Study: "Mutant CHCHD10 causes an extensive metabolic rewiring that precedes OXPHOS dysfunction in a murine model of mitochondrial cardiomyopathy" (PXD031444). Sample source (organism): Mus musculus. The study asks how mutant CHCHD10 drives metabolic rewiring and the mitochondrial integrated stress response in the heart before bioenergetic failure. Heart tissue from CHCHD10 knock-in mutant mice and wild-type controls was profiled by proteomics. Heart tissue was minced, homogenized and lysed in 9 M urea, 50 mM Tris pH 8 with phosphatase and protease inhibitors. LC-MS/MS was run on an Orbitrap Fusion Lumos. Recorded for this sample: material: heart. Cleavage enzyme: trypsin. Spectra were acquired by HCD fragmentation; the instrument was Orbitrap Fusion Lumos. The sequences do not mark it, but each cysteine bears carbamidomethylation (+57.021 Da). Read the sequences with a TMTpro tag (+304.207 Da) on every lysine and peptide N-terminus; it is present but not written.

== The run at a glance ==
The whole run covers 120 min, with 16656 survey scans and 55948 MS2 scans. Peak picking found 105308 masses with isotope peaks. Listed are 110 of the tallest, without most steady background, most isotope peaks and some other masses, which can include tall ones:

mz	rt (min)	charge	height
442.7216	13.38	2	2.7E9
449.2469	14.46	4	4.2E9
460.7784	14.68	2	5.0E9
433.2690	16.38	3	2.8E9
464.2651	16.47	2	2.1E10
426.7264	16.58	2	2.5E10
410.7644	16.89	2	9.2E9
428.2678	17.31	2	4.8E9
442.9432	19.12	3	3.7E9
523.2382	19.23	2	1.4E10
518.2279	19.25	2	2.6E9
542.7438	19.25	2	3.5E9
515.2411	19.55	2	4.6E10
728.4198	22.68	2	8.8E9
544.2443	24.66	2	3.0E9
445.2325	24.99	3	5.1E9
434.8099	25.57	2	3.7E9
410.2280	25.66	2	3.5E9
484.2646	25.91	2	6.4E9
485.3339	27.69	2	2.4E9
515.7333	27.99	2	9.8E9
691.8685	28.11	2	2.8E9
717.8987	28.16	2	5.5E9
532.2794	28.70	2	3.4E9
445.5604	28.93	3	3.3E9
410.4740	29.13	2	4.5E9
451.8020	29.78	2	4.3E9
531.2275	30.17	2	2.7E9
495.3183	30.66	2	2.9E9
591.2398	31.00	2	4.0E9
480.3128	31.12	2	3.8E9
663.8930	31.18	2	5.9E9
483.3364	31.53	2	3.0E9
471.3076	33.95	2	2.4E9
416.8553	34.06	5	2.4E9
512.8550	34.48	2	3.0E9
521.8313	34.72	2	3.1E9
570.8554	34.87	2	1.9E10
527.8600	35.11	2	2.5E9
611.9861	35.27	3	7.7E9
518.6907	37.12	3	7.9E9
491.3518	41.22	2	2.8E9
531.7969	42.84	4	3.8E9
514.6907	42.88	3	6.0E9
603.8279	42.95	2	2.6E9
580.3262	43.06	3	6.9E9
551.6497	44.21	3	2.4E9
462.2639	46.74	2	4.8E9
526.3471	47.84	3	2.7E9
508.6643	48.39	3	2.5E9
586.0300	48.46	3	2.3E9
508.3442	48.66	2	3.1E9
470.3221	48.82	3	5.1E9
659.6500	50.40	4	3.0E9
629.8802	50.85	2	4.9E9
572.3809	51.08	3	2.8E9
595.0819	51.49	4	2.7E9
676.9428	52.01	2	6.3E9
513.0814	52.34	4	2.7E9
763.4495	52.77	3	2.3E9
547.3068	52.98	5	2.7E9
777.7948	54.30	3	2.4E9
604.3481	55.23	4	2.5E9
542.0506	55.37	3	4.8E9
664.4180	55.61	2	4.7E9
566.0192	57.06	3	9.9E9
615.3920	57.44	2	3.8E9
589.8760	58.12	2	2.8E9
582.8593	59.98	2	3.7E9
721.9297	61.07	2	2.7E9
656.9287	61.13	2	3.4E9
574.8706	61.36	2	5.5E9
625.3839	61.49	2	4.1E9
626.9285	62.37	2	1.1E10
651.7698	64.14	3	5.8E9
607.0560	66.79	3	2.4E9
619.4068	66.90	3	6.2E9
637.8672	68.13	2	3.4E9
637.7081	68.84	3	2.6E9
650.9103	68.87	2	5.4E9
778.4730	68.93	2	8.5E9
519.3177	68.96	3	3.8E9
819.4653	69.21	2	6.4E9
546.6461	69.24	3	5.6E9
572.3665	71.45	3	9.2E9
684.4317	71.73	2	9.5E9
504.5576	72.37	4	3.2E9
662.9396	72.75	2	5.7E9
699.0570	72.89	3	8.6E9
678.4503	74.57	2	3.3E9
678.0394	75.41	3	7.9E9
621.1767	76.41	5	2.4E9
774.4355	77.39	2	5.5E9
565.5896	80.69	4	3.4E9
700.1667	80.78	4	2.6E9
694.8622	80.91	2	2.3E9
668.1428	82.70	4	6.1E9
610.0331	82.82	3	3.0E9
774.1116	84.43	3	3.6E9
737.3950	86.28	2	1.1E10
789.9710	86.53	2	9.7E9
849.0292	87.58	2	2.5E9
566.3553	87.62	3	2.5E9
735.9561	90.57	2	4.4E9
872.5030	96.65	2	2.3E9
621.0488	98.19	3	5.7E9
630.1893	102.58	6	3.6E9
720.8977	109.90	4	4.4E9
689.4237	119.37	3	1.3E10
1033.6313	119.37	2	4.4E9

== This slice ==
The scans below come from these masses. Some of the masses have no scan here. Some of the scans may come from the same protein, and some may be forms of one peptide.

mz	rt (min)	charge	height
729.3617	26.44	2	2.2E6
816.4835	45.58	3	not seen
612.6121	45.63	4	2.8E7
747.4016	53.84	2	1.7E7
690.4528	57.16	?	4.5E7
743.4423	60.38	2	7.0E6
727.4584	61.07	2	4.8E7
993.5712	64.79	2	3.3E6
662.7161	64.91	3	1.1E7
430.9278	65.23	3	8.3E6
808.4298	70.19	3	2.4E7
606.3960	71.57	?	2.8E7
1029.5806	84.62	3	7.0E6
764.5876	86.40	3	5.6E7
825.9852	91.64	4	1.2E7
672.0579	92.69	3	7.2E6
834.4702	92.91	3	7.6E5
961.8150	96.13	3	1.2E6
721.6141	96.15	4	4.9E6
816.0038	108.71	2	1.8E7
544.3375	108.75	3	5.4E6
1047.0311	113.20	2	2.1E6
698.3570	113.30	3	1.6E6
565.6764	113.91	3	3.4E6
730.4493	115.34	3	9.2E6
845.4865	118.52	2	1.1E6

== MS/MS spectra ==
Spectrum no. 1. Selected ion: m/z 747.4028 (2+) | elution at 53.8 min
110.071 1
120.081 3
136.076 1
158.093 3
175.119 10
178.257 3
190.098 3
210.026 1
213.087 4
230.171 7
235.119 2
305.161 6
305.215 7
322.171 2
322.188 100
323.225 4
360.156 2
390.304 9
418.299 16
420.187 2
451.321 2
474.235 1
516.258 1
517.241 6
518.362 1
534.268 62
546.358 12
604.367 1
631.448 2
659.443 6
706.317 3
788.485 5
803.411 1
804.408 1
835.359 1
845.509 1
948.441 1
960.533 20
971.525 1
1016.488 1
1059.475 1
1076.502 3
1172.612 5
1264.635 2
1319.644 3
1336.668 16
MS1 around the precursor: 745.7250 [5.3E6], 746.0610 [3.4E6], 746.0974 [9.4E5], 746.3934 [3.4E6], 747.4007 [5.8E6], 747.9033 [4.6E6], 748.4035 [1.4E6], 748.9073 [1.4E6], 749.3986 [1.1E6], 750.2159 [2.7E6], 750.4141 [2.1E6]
Hits:
1) IQIEGDPDFR (prob. 99%)
What each peak is:
y1+: 175.119
y2+: 322.188
y4+: 534.268
y6+: 706.317
y7+: 835.359
y8+: 948.441
y9+: 1076.502
b1+: 418.299
b2+: 546.358
b3+: 659.443
b4+: 788.485
b5+: 845.509
b6+: 960.533
b8+: 1172.612
y1-NH3+: 158.093
y2-NH3+: 305.161
y3-NH3+: 420.187
y4-H2O+: 516.258
y4-NH3+: 517.241
y9-NH3+: 1059.475
a1+: 390.304
a2+: 518.362
a3+: 631.448
int DP: 213.087
int PDF: 360.156
immonium F: 120.081
cleaved tag: 305.215

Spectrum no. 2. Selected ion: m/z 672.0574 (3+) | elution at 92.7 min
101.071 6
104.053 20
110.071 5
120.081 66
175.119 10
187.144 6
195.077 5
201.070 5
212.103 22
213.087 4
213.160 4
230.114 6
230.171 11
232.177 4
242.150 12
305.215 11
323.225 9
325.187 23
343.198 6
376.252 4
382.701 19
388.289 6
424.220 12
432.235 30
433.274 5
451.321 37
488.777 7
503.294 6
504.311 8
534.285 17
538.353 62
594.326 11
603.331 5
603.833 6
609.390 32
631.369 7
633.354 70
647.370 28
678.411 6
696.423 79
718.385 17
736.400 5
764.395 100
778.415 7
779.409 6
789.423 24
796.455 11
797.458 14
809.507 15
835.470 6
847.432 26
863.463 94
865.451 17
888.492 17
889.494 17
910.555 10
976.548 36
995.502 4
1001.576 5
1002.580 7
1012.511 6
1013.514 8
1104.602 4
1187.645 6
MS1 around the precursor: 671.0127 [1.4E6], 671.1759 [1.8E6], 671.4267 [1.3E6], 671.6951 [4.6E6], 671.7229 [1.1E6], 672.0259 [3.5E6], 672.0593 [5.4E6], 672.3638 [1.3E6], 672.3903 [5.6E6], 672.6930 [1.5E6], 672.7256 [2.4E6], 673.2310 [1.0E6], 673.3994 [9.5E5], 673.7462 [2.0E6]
Hits:
1) GAAEMVLQTISASK (prob. 99%)
What each peak is:
y1+: 451.321
y2+: 538.353
y3+: 609.390
y4+: 696.423
y5+: 809.507
y6+: 910.555
b2+: 433.274
b3+: 504.311
b4+: 633.354
b5+: 764.395
b6+: 863.463
b7+: 976.548
b8+: 1104.602
y4-H2O+: 678.411
b9-H2O+: 1187.645
a5+: 736.400
a6+: 835.470
int QT-H2O: 212.103
int VL: 213.160
int QT: 230.114
int LQ: 242.150
int LQT-H2O: 325.187
int LQT: 343.198
immonium Q: 101.071
immonium M: 104.053
cleaved tag: 305.215
Likely also present: GGDLMSFLVASQTVQR (3+, m/z 671.70): y1+ 175.119, y4+ 503.294, b3+ 534.285, b4+ 647.370, y6+ 718.385, b5+ 778.415, y7+ 789.423, y8+ 888.492, y9+ 1001.576, b7+ 1012.511

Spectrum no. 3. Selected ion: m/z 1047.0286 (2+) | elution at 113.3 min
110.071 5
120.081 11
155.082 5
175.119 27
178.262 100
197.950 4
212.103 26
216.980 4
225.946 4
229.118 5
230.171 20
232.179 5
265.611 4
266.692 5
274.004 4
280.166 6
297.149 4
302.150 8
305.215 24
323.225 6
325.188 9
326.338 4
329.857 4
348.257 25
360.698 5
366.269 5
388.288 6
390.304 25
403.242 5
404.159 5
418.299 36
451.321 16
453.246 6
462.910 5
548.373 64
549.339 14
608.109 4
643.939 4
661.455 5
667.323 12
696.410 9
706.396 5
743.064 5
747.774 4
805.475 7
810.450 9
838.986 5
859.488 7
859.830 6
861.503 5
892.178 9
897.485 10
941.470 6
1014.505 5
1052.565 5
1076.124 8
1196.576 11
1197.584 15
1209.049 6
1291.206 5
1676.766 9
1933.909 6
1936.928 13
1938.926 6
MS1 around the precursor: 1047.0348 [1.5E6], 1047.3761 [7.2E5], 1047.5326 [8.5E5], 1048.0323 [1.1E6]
Hits:
1) LMFNSPGFVEFVMDR (prob. 99%)
What each peak is:
y1+: 175.119
y5+: 667.323
y10+: 1196.576
b1+: 418.299
b2+: 549.339
b3+: 696.410
b4+: 810.450
b5+: 897.485
y3-NH3+: 404.159
a1+: 390.304
int PGF: 302.150
immonium F: 120.081
cleaved tag: 305.215
y10+ 13C: 1197.584

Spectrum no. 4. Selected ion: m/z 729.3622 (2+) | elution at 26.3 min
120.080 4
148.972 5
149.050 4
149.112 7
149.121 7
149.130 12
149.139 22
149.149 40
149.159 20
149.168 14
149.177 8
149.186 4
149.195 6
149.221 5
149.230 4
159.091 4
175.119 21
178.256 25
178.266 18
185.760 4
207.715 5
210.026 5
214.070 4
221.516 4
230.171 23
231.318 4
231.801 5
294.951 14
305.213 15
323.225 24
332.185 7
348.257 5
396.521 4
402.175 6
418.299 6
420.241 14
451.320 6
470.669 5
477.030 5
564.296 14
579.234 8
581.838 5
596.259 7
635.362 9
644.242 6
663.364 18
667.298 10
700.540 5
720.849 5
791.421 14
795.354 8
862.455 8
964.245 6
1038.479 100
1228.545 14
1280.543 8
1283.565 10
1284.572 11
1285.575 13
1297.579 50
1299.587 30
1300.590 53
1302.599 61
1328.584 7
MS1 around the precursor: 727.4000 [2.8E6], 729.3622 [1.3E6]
Hits:
1) DSGVQACFNR (prob. 99%)
What each peak is:
y1+: 175.119
y4+: 596.259
y5+: 667.298
y6+: 795.354
y9+: 1038.479
b1+: 420.241
b3+: 564.296
b4+: 663.364
b5+: 791.421
b6+: 862.455
y4-NH3+: 579.234
precursor-NH3++: 720.849
immonium F: 120.080
cleaved tag: 305.213

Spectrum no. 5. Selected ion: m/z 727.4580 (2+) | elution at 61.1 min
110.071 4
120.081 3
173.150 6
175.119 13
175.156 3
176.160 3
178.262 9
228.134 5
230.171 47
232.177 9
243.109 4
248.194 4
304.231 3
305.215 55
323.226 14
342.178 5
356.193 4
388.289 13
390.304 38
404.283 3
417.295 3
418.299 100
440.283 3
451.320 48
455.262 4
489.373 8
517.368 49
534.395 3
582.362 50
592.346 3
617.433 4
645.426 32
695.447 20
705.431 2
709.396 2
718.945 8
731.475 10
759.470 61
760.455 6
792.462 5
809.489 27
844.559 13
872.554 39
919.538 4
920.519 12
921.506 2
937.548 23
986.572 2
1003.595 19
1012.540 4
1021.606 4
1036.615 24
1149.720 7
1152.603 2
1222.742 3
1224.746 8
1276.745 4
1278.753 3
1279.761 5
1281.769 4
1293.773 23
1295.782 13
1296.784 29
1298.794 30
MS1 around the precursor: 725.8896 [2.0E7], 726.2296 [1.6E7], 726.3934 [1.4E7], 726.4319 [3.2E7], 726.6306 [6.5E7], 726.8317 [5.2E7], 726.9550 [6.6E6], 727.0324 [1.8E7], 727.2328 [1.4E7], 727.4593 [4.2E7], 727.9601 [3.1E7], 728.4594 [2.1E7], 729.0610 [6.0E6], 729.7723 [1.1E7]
Hits:
1) LVQNIMK (prob. 99%)
What each peak is:
y1+: 451.320
y2+: 582.362
y3+: 695.447
y4+: 809.489
y5+: 937.548
y6+: 1036.615
b1+: 418.299
b2+: 517.368
b3+: 645.426
b4+: 759.470
b5+: 872.554
b6+: 1003.595
y4-NH3+: 792.462
y5-NH3+: 920.519
b6-NH3+: 986.572
a1+: 390.304
a2+: 489.373
a3+: 617.433
a4+: 731.475
a5+: 844.559
precursor-NH3++: 718.945
int VQ: 228.134
int QN: 243.109
int VQN: 342.178
int QNI: 356.193
int VQNI: 455.262
cleaved tag: 305.215

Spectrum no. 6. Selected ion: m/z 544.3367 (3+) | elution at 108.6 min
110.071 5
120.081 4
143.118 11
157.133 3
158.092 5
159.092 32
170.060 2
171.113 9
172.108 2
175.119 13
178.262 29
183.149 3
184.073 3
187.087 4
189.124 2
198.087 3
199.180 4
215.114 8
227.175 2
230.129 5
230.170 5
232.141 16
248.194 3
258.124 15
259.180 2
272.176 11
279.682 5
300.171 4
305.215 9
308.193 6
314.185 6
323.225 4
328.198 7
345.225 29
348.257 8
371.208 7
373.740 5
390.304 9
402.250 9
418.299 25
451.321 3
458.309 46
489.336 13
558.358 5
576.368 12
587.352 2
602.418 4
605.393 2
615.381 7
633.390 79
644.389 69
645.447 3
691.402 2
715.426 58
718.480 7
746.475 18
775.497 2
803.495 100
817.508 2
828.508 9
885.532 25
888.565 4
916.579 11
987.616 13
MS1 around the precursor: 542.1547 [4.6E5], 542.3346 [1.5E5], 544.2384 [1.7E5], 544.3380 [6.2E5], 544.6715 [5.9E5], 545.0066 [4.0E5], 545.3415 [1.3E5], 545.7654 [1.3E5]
Hits:
1) IASGLGLAWIIGR (prob. 99%)
What each peak is:
y1+: 175.119
y2+: 232.141
y3+: 345.225
y4+: 458.309
y5+: 644.389
y6+: 715.426
y7+: 828.508
y8+: 885.532
b1+: 418.299
b2+: 489.336
b3+: 576.368
b4+: 633.390
b5+: 746.475
b6+: 803.495
b7+: 916.579
b8+: 987.616
y1-NH3+: 158.092
y2-NH3+: 215.114
y3-NH3+: 328.198
y5-NH3++: 314.185
b3-H2O+: 558.358
b4-H2O+: 615.381
a1+: 390.304
a4+: 605.393
a5+: 718.480
a6+: 775.497
int GL-CO: 143.118
int GL: 171.113
int II-CO: 199.180
int II: 227.175
int AW-CO: 230.129
int AW: 258.124
int WI-CO: 272.176
int WI: 300.171
int LAW: 371.208
immonium W: 159.092
cleaved tag: 305.215

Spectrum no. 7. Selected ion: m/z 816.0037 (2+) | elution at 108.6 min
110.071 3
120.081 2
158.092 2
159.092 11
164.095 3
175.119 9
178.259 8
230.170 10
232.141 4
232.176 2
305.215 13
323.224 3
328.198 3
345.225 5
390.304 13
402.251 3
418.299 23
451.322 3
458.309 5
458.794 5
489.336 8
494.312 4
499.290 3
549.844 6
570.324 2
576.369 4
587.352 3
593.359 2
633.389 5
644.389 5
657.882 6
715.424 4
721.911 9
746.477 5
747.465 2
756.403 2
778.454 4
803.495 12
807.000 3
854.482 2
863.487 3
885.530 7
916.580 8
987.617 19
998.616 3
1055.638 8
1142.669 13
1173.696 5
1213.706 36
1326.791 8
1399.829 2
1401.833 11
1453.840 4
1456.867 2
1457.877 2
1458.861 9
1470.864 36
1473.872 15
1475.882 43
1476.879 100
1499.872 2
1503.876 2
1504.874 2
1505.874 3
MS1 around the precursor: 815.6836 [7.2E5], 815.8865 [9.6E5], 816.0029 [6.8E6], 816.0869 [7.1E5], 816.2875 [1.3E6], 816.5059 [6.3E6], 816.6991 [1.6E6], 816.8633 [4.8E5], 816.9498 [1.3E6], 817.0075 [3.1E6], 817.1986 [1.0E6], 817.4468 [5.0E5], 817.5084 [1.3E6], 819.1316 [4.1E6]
The same neutral mass as scan 6, at another charge and at about the same time. Recurring here: scan 6's b8+, y1+, y2+, y3+, y4+, y5+, y6+ and y8+.
Hits:
1) IASGLGLAWIIGR (prob. 99%)
What each peak is:
y1+: 175.119
y2+: 232.141
y3+: 345.225
y4+: 458.309
y5+: 644.389
y6+: 715.424
y8+: 885.530
y9+: 998.616
y10+: 1055.638
y11+: 1142.669
y12+: 1213.706
b1+: 418.299
b2+: 489.336
b3+: 576.369
b4+: 633.389
b5+: 746.477
b6+: 803.495
b7+: 916.580
b8+: 987.617
b9+: 1173.696
y1-NH3+: 158.092
y3-NH3+: 328.198
a1+: 390.304
precursor-H2O++: 807.000
immonium W: 159.092
cleaved tag: 305.215

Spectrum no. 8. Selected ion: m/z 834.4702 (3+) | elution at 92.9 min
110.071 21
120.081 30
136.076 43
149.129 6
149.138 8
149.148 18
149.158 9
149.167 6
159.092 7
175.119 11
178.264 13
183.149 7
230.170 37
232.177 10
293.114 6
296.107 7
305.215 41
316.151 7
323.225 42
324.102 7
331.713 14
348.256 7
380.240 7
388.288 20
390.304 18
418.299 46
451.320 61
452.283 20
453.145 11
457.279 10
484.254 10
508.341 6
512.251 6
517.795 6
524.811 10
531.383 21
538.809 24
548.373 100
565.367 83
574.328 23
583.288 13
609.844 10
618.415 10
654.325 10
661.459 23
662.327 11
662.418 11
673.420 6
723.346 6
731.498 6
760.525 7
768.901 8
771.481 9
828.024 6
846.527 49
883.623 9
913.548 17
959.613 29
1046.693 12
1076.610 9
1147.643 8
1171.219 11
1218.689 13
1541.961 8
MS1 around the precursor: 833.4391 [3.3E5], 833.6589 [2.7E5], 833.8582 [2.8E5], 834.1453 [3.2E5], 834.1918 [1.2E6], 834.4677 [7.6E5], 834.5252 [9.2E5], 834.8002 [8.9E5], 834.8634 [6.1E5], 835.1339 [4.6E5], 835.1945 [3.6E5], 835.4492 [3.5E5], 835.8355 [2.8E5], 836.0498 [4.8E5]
Hits:
1) FLPPPGYAACYEAVLPK (prob. 90%)
What each peak is:
y1+: 451.320
y2+: 548.373
y3+: 661.459
y4+: 760.525
b1+: 452.283
b2+: 565.367
b3+: 662.418
b6+: 913.548
b7+: 1076.610
b8+: 1147.643
b9+: 1218.689
int CYE: 453.145
int PPPGY: 512.251
int PPPGYA: 583.288
immonium F: 120.081
immonium Y: 136.076
cleaved tag: 305.215
Likely also present: IISLDLPVAEVYKK (3+, m/z 834.19): b2+ 531.383, b3+ 618.415, b4+ 731.498, b5+ 846.527, y2+ 883.623, b6+ 959.613, y3+ 1046.693, y8+ 1541.961

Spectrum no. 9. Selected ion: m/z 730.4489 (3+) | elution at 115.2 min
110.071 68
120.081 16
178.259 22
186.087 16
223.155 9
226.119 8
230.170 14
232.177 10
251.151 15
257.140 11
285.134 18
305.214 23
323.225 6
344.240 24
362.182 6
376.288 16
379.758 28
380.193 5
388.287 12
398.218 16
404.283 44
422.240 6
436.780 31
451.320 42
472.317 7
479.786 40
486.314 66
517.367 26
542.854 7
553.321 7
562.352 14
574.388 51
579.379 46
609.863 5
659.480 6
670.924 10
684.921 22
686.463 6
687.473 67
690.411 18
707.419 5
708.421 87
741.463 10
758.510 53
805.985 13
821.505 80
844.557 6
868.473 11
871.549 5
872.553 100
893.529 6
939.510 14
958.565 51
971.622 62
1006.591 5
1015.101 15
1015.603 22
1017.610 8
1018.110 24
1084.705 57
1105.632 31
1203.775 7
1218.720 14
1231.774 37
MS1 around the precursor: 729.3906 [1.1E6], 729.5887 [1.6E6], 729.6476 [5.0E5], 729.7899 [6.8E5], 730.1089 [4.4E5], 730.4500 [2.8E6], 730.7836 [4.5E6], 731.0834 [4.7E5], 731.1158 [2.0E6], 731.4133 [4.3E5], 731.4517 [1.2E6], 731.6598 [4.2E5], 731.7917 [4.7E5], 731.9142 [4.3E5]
Hits:
1) VLGIANVLFHLEQK (prob. 99%)
What each peak is:
y1+: 451.320
y2+: 579.379
y3+: 708.421
y4+: 821.505
y5+: 958.565
y5++: 479.786
y6+: 1105.632
y6++: 553.321
y7+: 1218.720
y7++: 609.863
y13++: 893.529
b1+: 404.283
b2+: 517.367
b3+: 574.388
b4+: 687.473
b5+: 758.510
b6+: 872.553
b7+: 971.622
b8+: 1084.705
b9+: 1231.774
b10++: 684.921
b11++: 741.463
b12++: 805.985
y2-NH3+: 562.352
y3-H2O+: 690.411
y9-H2O++: 707.419
a1+: 376.288
a4+: 659.480
a6+: 844.557
a9+: 1203.775
int AN: 186.087
int HL-CO: 223.155
int HL: 251.151
int FH-CO: 257.140
int FH: 285.134
int HLE-H2O: 362.182
int HLE: 380.193
int LFH: 398.218
immonium H: 110.071
immonium F: 120.081
cleaved tag: 305.214

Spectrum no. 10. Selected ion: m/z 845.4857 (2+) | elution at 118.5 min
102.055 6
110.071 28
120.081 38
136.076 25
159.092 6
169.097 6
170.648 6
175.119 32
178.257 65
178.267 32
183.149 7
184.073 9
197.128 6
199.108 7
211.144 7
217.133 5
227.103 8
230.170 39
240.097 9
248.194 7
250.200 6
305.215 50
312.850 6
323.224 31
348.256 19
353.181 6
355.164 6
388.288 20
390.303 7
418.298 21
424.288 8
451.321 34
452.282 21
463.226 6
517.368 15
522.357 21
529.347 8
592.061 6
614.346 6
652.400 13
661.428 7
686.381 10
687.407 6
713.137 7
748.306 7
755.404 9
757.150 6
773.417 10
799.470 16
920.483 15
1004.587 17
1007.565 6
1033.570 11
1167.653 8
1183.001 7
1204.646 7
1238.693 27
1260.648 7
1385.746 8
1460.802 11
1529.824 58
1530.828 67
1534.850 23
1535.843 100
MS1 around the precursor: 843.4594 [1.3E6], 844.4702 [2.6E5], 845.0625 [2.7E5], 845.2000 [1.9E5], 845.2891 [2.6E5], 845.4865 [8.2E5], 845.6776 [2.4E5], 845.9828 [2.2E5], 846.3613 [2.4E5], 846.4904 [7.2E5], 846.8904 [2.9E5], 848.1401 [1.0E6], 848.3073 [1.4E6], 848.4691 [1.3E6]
Hits:
1) FAYSFLQQLIR (prob. 99%)
What each peak is:
y1+: 175.119
y4+: 529.347
y8+: 1004.587
y9+: 1167.653
y10+: 1238.693
b1+: 452.282
b3+: 686.381
b4+: 773.417
b5+: 920.483
b6+: 1033.570
b4-H2O+: 755.404
b9-NH3+: 1385.746
a1+: 424.288
immonium F: 120.081
immonium Y: 136.076
cleaved tag: 305.215

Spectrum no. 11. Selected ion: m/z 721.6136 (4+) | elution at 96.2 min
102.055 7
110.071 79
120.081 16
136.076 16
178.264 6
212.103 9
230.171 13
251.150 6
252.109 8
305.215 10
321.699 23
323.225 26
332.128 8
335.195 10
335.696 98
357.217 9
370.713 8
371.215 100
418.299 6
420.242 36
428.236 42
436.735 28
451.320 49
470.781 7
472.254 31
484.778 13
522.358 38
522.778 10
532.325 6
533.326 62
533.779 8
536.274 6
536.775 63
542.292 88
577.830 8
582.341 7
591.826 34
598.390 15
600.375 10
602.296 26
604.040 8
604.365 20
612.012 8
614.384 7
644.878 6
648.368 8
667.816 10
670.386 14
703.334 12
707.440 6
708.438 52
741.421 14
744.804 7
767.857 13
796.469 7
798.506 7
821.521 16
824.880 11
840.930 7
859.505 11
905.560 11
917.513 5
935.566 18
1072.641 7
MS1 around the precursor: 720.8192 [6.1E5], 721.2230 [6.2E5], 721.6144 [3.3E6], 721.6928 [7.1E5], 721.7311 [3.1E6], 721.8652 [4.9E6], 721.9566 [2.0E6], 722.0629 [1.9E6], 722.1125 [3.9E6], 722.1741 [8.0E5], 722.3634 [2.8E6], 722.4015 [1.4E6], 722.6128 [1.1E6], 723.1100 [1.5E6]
Hits:
1) DLHAMAEMMAENYHNIWAK (prob. 99%)
What each peak is:
y1+: 451.320
y2+: 522.358
y3+: 708.438
y4+: 821.521
y5+: 935.566
y11++: 840.930
b1+: 420.242
b2+: 533.326
b3+: 670.386
b3++: 335.696
b4+: 741.421
b4++: 371.215
b5++: 436.735
b6++: 472.254
b7++: 536.775
b8++: 602.296
b9++: 667.816
b10++: 703.334
b11++: 767.857
b12++: 824.880
int LH: 251.150
int HN: 252.109
int MAE: 332.128
immonium E: 102.055
immonium H: 110.071
immonium Y: 136.076
cleaved tag: 305.215

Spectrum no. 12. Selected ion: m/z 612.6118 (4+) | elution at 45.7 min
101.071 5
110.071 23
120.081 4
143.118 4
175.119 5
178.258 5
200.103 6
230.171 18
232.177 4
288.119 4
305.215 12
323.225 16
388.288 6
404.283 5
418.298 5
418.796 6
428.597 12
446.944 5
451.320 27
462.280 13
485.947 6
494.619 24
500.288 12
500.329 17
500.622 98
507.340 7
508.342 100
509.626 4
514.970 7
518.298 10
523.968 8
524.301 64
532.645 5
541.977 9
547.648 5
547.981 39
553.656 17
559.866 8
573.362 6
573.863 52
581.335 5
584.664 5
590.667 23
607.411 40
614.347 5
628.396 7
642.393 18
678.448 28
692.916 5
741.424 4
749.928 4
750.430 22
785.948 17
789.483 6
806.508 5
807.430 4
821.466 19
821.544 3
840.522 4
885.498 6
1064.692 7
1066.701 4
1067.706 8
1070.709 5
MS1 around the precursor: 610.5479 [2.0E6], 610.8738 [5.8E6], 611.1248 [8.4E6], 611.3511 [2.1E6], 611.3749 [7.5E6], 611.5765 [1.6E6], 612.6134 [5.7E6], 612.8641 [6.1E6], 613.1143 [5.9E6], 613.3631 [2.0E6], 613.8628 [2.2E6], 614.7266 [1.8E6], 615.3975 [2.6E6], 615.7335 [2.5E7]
Hits:
1) KVYFHTDAAQAVGK (prob. 99%)
What each peak is:
y1+: 451.320
y2+: 508.342
y3+: 607.411
y4+: 678.448
y5+: 806.508
b2++: 418.796
b3++: 500.329
b4++: 573.863
b5++: 642.393
b5+++: 428.597
b6++: 692.916
b6+++: 462.280
b7++: 750.430
b7+++: 500.622
b8++: 785.948
b8+++: 524.301
b9++: 821.466
b9+++: 547.981
b10++: 885.498
b10+++: 590.667
b11+++: 614.347
y5-NH3+: 789.483
b7-H2O++: 741.424
int AQ: 200.103
int TDA: 288.119
immonium Q: 101.071
immonium H: 110.071
immonium F: 120.081
cleaved tag: 305.215

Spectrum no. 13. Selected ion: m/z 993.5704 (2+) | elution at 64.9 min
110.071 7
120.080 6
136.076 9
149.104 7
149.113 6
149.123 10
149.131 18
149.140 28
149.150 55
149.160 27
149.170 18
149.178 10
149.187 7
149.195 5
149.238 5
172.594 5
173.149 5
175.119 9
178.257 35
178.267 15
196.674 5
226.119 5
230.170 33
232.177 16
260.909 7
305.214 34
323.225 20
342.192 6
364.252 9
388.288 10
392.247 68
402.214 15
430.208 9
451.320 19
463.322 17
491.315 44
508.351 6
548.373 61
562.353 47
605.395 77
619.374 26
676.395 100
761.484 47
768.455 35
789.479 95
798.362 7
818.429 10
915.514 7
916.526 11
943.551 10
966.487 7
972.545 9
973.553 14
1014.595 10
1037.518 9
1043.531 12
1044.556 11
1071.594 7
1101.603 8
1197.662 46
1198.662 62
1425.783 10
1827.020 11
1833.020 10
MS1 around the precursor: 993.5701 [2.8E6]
Hits:
1) SVAGGLPGAGFYGPK (prob. 99%)
What each peak is:
y1+: 451.320
y2+: 548.373
y3+: 605.395
y4+: 768.455
y6+: 972.545
y9+: 1197.662
b1+: 392.247
b2+: 491.315
b3+: 562.353
b4+: 619.374
b5+: 676.395
b6+: 789.479
b8+: 943.551
b9+: 1014.595
a1+: 364.252
a2+: 463.322
a6+: 761.484
int PGA: 226.119
int PGAGF: 430.208
immonium F: 120.080
immonium Y: 136.076
cleaved tag: 305.214
y9+ 13C: 1198.662

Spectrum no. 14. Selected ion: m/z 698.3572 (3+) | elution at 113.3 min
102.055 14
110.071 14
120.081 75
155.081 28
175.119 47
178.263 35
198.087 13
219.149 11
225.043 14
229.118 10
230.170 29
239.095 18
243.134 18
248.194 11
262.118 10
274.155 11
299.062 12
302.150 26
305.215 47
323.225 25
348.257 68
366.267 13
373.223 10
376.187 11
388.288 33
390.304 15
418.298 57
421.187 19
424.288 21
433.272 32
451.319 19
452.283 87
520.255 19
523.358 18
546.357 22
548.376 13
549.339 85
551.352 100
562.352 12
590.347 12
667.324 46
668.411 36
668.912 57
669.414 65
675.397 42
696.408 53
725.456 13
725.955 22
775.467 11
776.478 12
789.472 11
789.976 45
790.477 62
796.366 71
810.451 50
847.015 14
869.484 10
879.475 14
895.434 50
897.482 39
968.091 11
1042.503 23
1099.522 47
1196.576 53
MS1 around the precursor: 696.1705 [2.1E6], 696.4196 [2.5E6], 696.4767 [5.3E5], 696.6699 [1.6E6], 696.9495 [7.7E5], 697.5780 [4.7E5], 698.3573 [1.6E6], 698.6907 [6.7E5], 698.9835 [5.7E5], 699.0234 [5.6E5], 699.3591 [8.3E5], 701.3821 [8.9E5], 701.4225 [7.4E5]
Same neutral mass as scan 3, at another charge and at about the same time. The peaks in common include that scan's b1+, b2+, b3+, b4+, b5+, y1+, y5+ and y10+.
Hits:
1) LMFNSPGFVEFVMDR (prob. 99%)
What each peak is:
y1+: 175.119
y3+: 421.187
y4+: 520.255
y5+: 667.324
y6+: 796.366
y7+: 895.434
y8+: 1042.503
y9+: 1099.522
y10+: 1196.576
b1+: 418.298
b2+: 549.339
b3+: 696.408
b4+: 810.451
b5+: 897.482
b5-H2O+: 879.475
a1+: 390.304
a3+: 668.411
a5+: 869.484
int PG: 155.081
int VE: 229.118
int FN: 262.118
int PGF: 302.150
int FVE: 376.187
immonium E: 102.055
immonium F: 120.081
cleaved tag: 305.215

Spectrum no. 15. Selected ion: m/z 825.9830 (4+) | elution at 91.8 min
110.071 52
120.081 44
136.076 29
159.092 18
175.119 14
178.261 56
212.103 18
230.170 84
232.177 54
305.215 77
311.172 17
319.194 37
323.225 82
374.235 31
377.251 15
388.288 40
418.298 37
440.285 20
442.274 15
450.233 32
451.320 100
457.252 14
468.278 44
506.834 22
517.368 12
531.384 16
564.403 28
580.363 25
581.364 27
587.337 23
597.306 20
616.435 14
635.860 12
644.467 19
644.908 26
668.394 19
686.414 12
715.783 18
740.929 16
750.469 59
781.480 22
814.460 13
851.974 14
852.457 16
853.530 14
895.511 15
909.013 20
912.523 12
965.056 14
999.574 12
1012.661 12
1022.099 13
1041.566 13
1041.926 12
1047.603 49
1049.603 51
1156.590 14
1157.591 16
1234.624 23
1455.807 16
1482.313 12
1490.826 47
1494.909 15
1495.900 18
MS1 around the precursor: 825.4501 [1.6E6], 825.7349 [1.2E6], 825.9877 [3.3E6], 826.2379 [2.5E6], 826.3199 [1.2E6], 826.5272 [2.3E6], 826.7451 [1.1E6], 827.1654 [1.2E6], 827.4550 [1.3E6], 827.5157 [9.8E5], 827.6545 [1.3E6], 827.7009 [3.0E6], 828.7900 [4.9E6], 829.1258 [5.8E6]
Hits:
1) YLSLMEDKNLLLMDKEK with an M+1 precursor (prob. 80%)
2) YLSLMEDKN[Deamidated]LLLMDKEK (prob. 5%)
The extra dalton could be deamidation or an isotope peak.
What each peak is for the leading candidate:
y1+: 451.320
y2+: 580.363
y3+: 1012.661
y3++: 506.834
y6++: 686.414
b1+: 468.278
b2+: 581.364
b3+: 668.394
b4+: 781.480
b5+: 912.523
b6+: 1041.566
b7+: 1156.590
b9++: 851.974
b11++: 965.056
a1+: 440.285
immonium Y: 136.076
cleaved tag: 305.215
b7+ 13C: 1157.591

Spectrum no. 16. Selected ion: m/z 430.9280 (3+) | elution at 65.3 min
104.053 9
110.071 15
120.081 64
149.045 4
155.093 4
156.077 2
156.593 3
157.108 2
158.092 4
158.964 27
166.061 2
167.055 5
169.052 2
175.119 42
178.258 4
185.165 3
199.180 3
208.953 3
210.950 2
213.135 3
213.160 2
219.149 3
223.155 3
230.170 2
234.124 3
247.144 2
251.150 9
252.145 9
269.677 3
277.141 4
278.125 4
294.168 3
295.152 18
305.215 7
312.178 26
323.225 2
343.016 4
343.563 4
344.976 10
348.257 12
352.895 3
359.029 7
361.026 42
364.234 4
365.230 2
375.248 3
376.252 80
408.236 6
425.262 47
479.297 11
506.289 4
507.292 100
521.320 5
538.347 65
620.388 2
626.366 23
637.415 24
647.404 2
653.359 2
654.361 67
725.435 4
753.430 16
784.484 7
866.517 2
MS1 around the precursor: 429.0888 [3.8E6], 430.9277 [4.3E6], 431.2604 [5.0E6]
Hits:
1) AMFVLLHR (prob. 99%)
What each peak is:
y1+: 175.119
y2+: 312.178
y2++: 156.593
y3+: 425.262
y3++: 213.135
y4+: 538.347
y4++: 269.677
y5+: 637.415
y6+: 784.484
b1+: 376.252
b2+: 507.292
b3+: 654.361
b4+: 753.430
b5+: 866.517
y1-H2O+: 157.108
y1-NH3+: 158.092
y2-H2O+: 294.168
y2-NH3+: 295.152
y3-NH3+: 408.236
y4-NH3+: 521.320
y5-NH3+: 620.388
a1+: 348.257
a2+: 479.297
a3+: 626.366
a4+: 725.435
int VL-CO: 185.165
int VL: 213.160
int FV-CO: 219.149
int LH-CO: 223.155
int FV: 247.144
int LH: 251.150
int LLH: 364.234
immonium M: 104.053
immonium H: 110.071
immonium F: 120.081
cleaved tag: 305.215

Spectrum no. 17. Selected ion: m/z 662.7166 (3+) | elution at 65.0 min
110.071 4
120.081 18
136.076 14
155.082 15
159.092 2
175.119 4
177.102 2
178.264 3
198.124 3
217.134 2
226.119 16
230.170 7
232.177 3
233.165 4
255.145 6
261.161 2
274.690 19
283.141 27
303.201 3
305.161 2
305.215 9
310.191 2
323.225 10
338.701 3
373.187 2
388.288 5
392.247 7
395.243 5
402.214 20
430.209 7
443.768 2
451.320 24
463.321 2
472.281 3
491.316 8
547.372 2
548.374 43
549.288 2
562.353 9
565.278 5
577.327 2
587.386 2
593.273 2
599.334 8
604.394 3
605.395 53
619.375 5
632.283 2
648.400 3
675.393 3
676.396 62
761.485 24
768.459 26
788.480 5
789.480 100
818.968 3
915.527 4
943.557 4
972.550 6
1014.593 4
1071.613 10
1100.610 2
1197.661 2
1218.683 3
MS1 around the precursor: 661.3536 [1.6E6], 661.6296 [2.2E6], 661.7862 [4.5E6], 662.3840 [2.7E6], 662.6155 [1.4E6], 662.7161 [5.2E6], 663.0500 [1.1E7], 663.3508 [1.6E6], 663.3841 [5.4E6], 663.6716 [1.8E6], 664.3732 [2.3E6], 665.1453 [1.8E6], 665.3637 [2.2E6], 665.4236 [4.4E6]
The same neutral mass as scan 13, in a different charge state and at about the same time. Shared peaks include scan 13's b8+, b9+, y1+, y2+, y3+, y4+, y6+ and y9+.
Hits:
1) SVAGGLPGAGFYGPK (prob. 99%)
What each peak is:
y1+: 451.320
y2+: 548.374
y2++: 274.690
y3+: 605.395
y3++: 303.201
y4+: 768.459
y5+: 915.527
y6+: 972.550
y8+: 1100.610
y9+: 1197.661
y9++: 599.334
b1+: 392.247
b2+: 491.316
b3+: 562.353
b4+: 619.375
b5+: 676.396
b6+: 789.480
b8+: 943.557
b9+: 1014.593
b10+: 1071.613
b11+: 1218.683
y3-H2O+: 587.386
a2+: 463.321
a5+: 648.400
a6+: 761.485
int PG: 155.082
int PGA: 226.119
int PGAG: 283.141
int PGAGF: 430.209
int PGAGFY: 593.273
immonium F: 120.081
immonium Y: 136.076
cleaved tag: 305.215

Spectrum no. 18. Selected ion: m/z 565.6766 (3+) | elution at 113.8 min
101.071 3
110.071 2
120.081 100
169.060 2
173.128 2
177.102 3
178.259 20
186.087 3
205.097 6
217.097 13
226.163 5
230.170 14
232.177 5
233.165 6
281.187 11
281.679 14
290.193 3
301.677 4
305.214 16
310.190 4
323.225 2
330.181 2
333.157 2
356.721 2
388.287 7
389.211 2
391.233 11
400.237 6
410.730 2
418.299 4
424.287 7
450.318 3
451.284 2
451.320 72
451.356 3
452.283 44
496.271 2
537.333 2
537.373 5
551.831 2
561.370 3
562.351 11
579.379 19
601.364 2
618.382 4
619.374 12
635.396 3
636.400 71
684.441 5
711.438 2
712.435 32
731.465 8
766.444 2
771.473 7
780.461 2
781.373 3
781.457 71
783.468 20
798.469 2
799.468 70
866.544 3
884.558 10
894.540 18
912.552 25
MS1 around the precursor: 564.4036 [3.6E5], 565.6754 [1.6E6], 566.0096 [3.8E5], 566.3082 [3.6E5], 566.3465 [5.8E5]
Hits:
1) FLFSLFGQK (prob. 99%)
What each peak is:
y1+: 451.320
y1++: 226.163
y2+: 579.379
y2++: 290.193
y3+: 636.400
y4+: 783.468
b1+: 452.283
b3+: 712.435
b4+: 799.468
b5+: 912.552
y2-H2O+: 561.370
y2-NH3+: 562.351
y2-NH3++: 281.679
y3-NH3+: 619.374
y3-NH3++: 310.190
y4-NH3+: 766.444
b4-H2O+: 781.457
b5-H2O+: 894.540
a1+: 424.287
a2+: 537.373
a3+: 684.441
a4+: 771.473
a5+: 884.558
int FG-CO: 177.102
int GQ: 186.087
int FG: 205.097
int FGQ: 333.157
immonium Q: 101.071
immonium F: 120.081
cleaved tag: 305.214

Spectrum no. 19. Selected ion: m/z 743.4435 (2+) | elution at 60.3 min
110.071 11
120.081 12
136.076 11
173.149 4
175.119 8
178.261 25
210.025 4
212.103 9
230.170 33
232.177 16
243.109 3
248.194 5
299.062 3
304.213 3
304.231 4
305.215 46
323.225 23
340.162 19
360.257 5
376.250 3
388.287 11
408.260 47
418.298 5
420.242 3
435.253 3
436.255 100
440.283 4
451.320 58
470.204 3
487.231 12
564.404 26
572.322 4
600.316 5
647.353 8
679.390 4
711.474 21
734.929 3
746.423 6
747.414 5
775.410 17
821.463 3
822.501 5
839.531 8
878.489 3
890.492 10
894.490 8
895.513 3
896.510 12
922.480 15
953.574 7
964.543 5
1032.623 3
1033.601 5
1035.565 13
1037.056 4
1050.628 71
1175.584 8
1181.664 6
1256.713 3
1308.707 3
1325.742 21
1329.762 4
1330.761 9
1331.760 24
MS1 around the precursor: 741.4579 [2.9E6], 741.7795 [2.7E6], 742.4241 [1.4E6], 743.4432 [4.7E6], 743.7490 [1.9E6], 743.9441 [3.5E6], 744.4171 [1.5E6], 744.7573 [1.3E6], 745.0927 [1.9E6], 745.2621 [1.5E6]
Hits:
1) MPNQFLK (prob. 99%)
What each peak is:
y1+: 451.320
y2+: 564.404
y3+: 711.474
y4+: 839.531
y5+: 953.574
y6+: 1050.628
b1+: 436.255
b3+: 647.353
b4+: 775.410
b5+: 922.480
b6+: 1035.565
y4-NH3+: 822.501
y6-NH3+: 1033.601
a1+: 408.260
a4+: 747.414
a5+: 894.490
precursor-NH3++: 734.929
int PN: 212.103
int NQ: 243.109
int PNQ: 340.162
int PNQF: 487.231
int PNQFL: 600.316
immonium F: 120.081
cleaved tag: 305.215

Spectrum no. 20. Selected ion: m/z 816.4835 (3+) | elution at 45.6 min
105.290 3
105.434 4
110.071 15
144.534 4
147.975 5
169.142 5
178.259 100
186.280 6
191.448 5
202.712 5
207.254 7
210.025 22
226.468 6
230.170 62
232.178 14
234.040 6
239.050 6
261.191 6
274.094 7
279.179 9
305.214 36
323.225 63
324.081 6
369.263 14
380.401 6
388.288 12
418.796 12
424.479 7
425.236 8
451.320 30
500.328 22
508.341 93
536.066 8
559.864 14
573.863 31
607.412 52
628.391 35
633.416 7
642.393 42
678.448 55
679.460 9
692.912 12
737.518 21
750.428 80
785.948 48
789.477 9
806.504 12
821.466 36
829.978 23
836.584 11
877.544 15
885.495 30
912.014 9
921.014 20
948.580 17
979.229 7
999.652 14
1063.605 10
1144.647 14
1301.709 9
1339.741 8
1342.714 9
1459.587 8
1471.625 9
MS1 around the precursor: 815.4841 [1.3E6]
Same neutral mass as scan 12, at another charge and at about the same time. Recurring here: scan 12's b8++, b9++, b10++, y1+, y2+, y3+, y4+ and y5+.
Hits:
1) KVYFHTDAAQAVGK (prob. 99%)
What each peak is:
y1+: 451.320
y2+: 508.341
y3+: 607.412
y4+: 678.448
y5+: 806.504
y6+: 877.544
y7+: 948.580
y8+: 1063.605
y10+: 1301.709
b1+: 737.518
b1++: 369.263
b2+: 836.584
b2++: 418.796
b3+: 999.652
b3++: 500.328
b4++: 573.863
b5++: 642.393
b6++: 692.912
b7++: 750.428
b8++: 785.948
b9++: 821.466
b10++: 885.495
b11++: 921.014
y5-NH3+: 789.477
b11-H2O++: 912.014
immonium H: 110.071
cleaved tag: 305.214

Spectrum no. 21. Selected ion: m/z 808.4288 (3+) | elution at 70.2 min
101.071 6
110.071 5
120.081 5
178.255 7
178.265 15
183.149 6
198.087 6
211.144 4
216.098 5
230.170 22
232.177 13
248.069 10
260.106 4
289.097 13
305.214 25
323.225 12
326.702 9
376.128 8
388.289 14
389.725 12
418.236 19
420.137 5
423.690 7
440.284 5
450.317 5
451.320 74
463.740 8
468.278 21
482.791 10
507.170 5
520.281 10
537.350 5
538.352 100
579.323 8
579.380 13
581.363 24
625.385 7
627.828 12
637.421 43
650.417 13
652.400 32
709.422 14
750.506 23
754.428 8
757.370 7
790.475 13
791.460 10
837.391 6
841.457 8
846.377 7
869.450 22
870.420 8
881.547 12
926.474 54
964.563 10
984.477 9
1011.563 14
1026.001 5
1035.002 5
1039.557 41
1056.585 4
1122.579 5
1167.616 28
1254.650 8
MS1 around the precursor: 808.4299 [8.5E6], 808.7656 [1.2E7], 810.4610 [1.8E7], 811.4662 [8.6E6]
Hits:
1) YLAGCGLQSCQMLVSK (prob. 99%)
What each peak is:
y1+: 451.320
y2+: 538.352
y3+: 637.421
y4+: 750.506
y5+: 881.547
b1+: 468.278
b2+: 581.363
b3+: 652.400
b4+: 709.422
b5+: 869.450
b6+: 926.474
b7+: 1039.557
b8+: 1167.616
b9+: 1254.650
a1+: 440.284
a5+: 841.457
a7+: 1011.563
int QS-H2O: 198.087
int QS: 216.098
int SC: 248.069
int QM: 260.106
int CQ: 289.097
int QSC: 376.128
int CQM: 420.137
int SCQM: 507.170
immonium Q: 101.071
cleaved tag: 305.214

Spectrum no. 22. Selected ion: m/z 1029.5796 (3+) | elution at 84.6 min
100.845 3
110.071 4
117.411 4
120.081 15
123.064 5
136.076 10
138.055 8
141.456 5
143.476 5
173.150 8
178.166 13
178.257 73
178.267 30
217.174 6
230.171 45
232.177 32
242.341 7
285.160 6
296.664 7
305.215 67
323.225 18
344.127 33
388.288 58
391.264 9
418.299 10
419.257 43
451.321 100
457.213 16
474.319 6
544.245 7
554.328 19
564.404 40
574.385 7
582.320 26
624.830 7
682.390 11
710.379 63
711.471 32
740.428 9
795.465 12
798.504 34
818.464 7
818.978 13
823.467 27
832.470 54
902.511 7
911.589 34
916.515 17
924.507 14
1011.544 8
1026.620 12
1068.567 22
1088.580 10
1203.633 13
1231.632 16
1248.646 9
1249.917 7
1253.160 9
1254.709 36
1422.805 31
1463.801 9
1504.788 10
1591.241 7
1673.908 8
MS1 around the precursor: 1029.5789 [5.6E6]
Hits:
1) NYQLTSGYKPAPMDLSFIK with an M+1 precursor (prob. 99%)
What each peak is:
y1+: 451.321
y2+: 564.404
y3+: 711.471
y4+: 798.504
y5+: 911.589
y6+: 1026.620
y8+: 1254.709
y10+: 1422.805
b1+: 419.257
b2+: 582.320
b3+: 710.379
b4+: 823.467
b5+: 924.507
b6+: 1011.544
b7+: 1068.567
b8+: 1231.632
b9++: 832.470
b11++: 916.515
b17-NH3++: 1253.160
a1+: 391.264
a2+: 554.328
a3+: 682.390
a4+: 795.465
a8+: 1203.633
int PMD: 344.127
int PMDL: 457.213
int PMDLS: 544.245
int SGYK: 740.428
immonium F: 120.081
immonium Y: 136.076
cleaved tag: 305.215

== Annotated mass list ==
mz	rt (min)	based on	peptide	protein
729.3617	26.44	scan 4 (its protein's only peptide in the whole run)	DSGVQACFNR	Gnai1 (rests on one peptide)
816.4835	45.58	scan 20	KVYFHTDAAQAVGK	Nfs1
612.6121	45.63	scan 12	KVYFHTDAAQAVGK	Nfs1
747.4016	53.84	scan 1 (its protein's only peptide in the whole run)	IQIEGDPDFR	Postn (rests on one peptide)
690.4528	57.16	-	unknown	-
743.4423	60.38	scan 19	MPNQFLK	Ryr2
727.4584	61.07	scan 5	LVQNIMK	Nfs1
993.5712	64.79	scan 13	SVAGGLPGAGFYGPK	Ryr2
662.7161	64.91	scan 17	SVAGGLPGAGFYGPK	Ryr2
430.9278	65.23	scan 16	AMFVLLHR	Ryr2
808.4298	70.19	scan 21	YLAGCGLQSCQMLVSK	Ryr2
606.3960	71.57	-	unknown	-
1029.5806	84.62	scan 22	NYQLTSGYKPAPMDLSFIK with an M+1 precursor	Ryr2
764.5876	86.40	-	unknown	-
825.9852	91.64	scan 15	YLSLMEDKNLLLMDKEK with an M+1 precursor (uncertain)	Ryr2
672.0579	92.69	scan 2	GAAEMVLQTISASK	Ryr2
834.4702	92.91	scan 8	FLPPPGYAACYEAVLPK	Ryr2
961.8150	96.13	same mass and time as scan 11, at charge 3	DLHAMAEMMAENYHNIWAK	Ryr2
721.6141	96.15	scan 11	DLHAMAEMMAENYHNIWAK	Ryr2
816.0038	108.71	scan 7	IASGLGLAWIIGR	Mgst3
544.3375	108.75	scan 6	IASGLGLAWIIGR	Mgst3
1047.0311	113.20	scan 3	LMFNSPGFVEFVMDR	Psmd5
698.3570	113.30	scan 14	LMFNSPGFVEFVMDR	Psmd5
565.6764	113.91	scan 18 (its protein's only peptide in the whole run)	FLFSLFGQK	Aimp2 (rests on one peptide)
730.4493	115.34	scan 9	VLGIANVLFHLEQK	Ryr2
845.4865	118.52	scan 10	FAYSFLQQLIR	Ryr2

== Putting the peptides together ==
- Scans 2, 8, 9, 10, 11, 13, 15, 16, 17, 19, 21 and 22: 11 peptides of Ryanodine receptor 2 (Ryr2, E9Q401). These scans cover residues 305-321, 813-829, 969-987, 1317-1331, 1600-1606, 2082-2089, 2267-2282, 2835-2853, 2920-2930, 3550-3563 and 3734-3747 of its 4966 residues.
- Scans 5, 12 and 20: 2 peptides of Cysteine desulfurase (Nfs1, Q9Z1J3). These scans cover residues 228-241 and 331-337 of its 459 residues.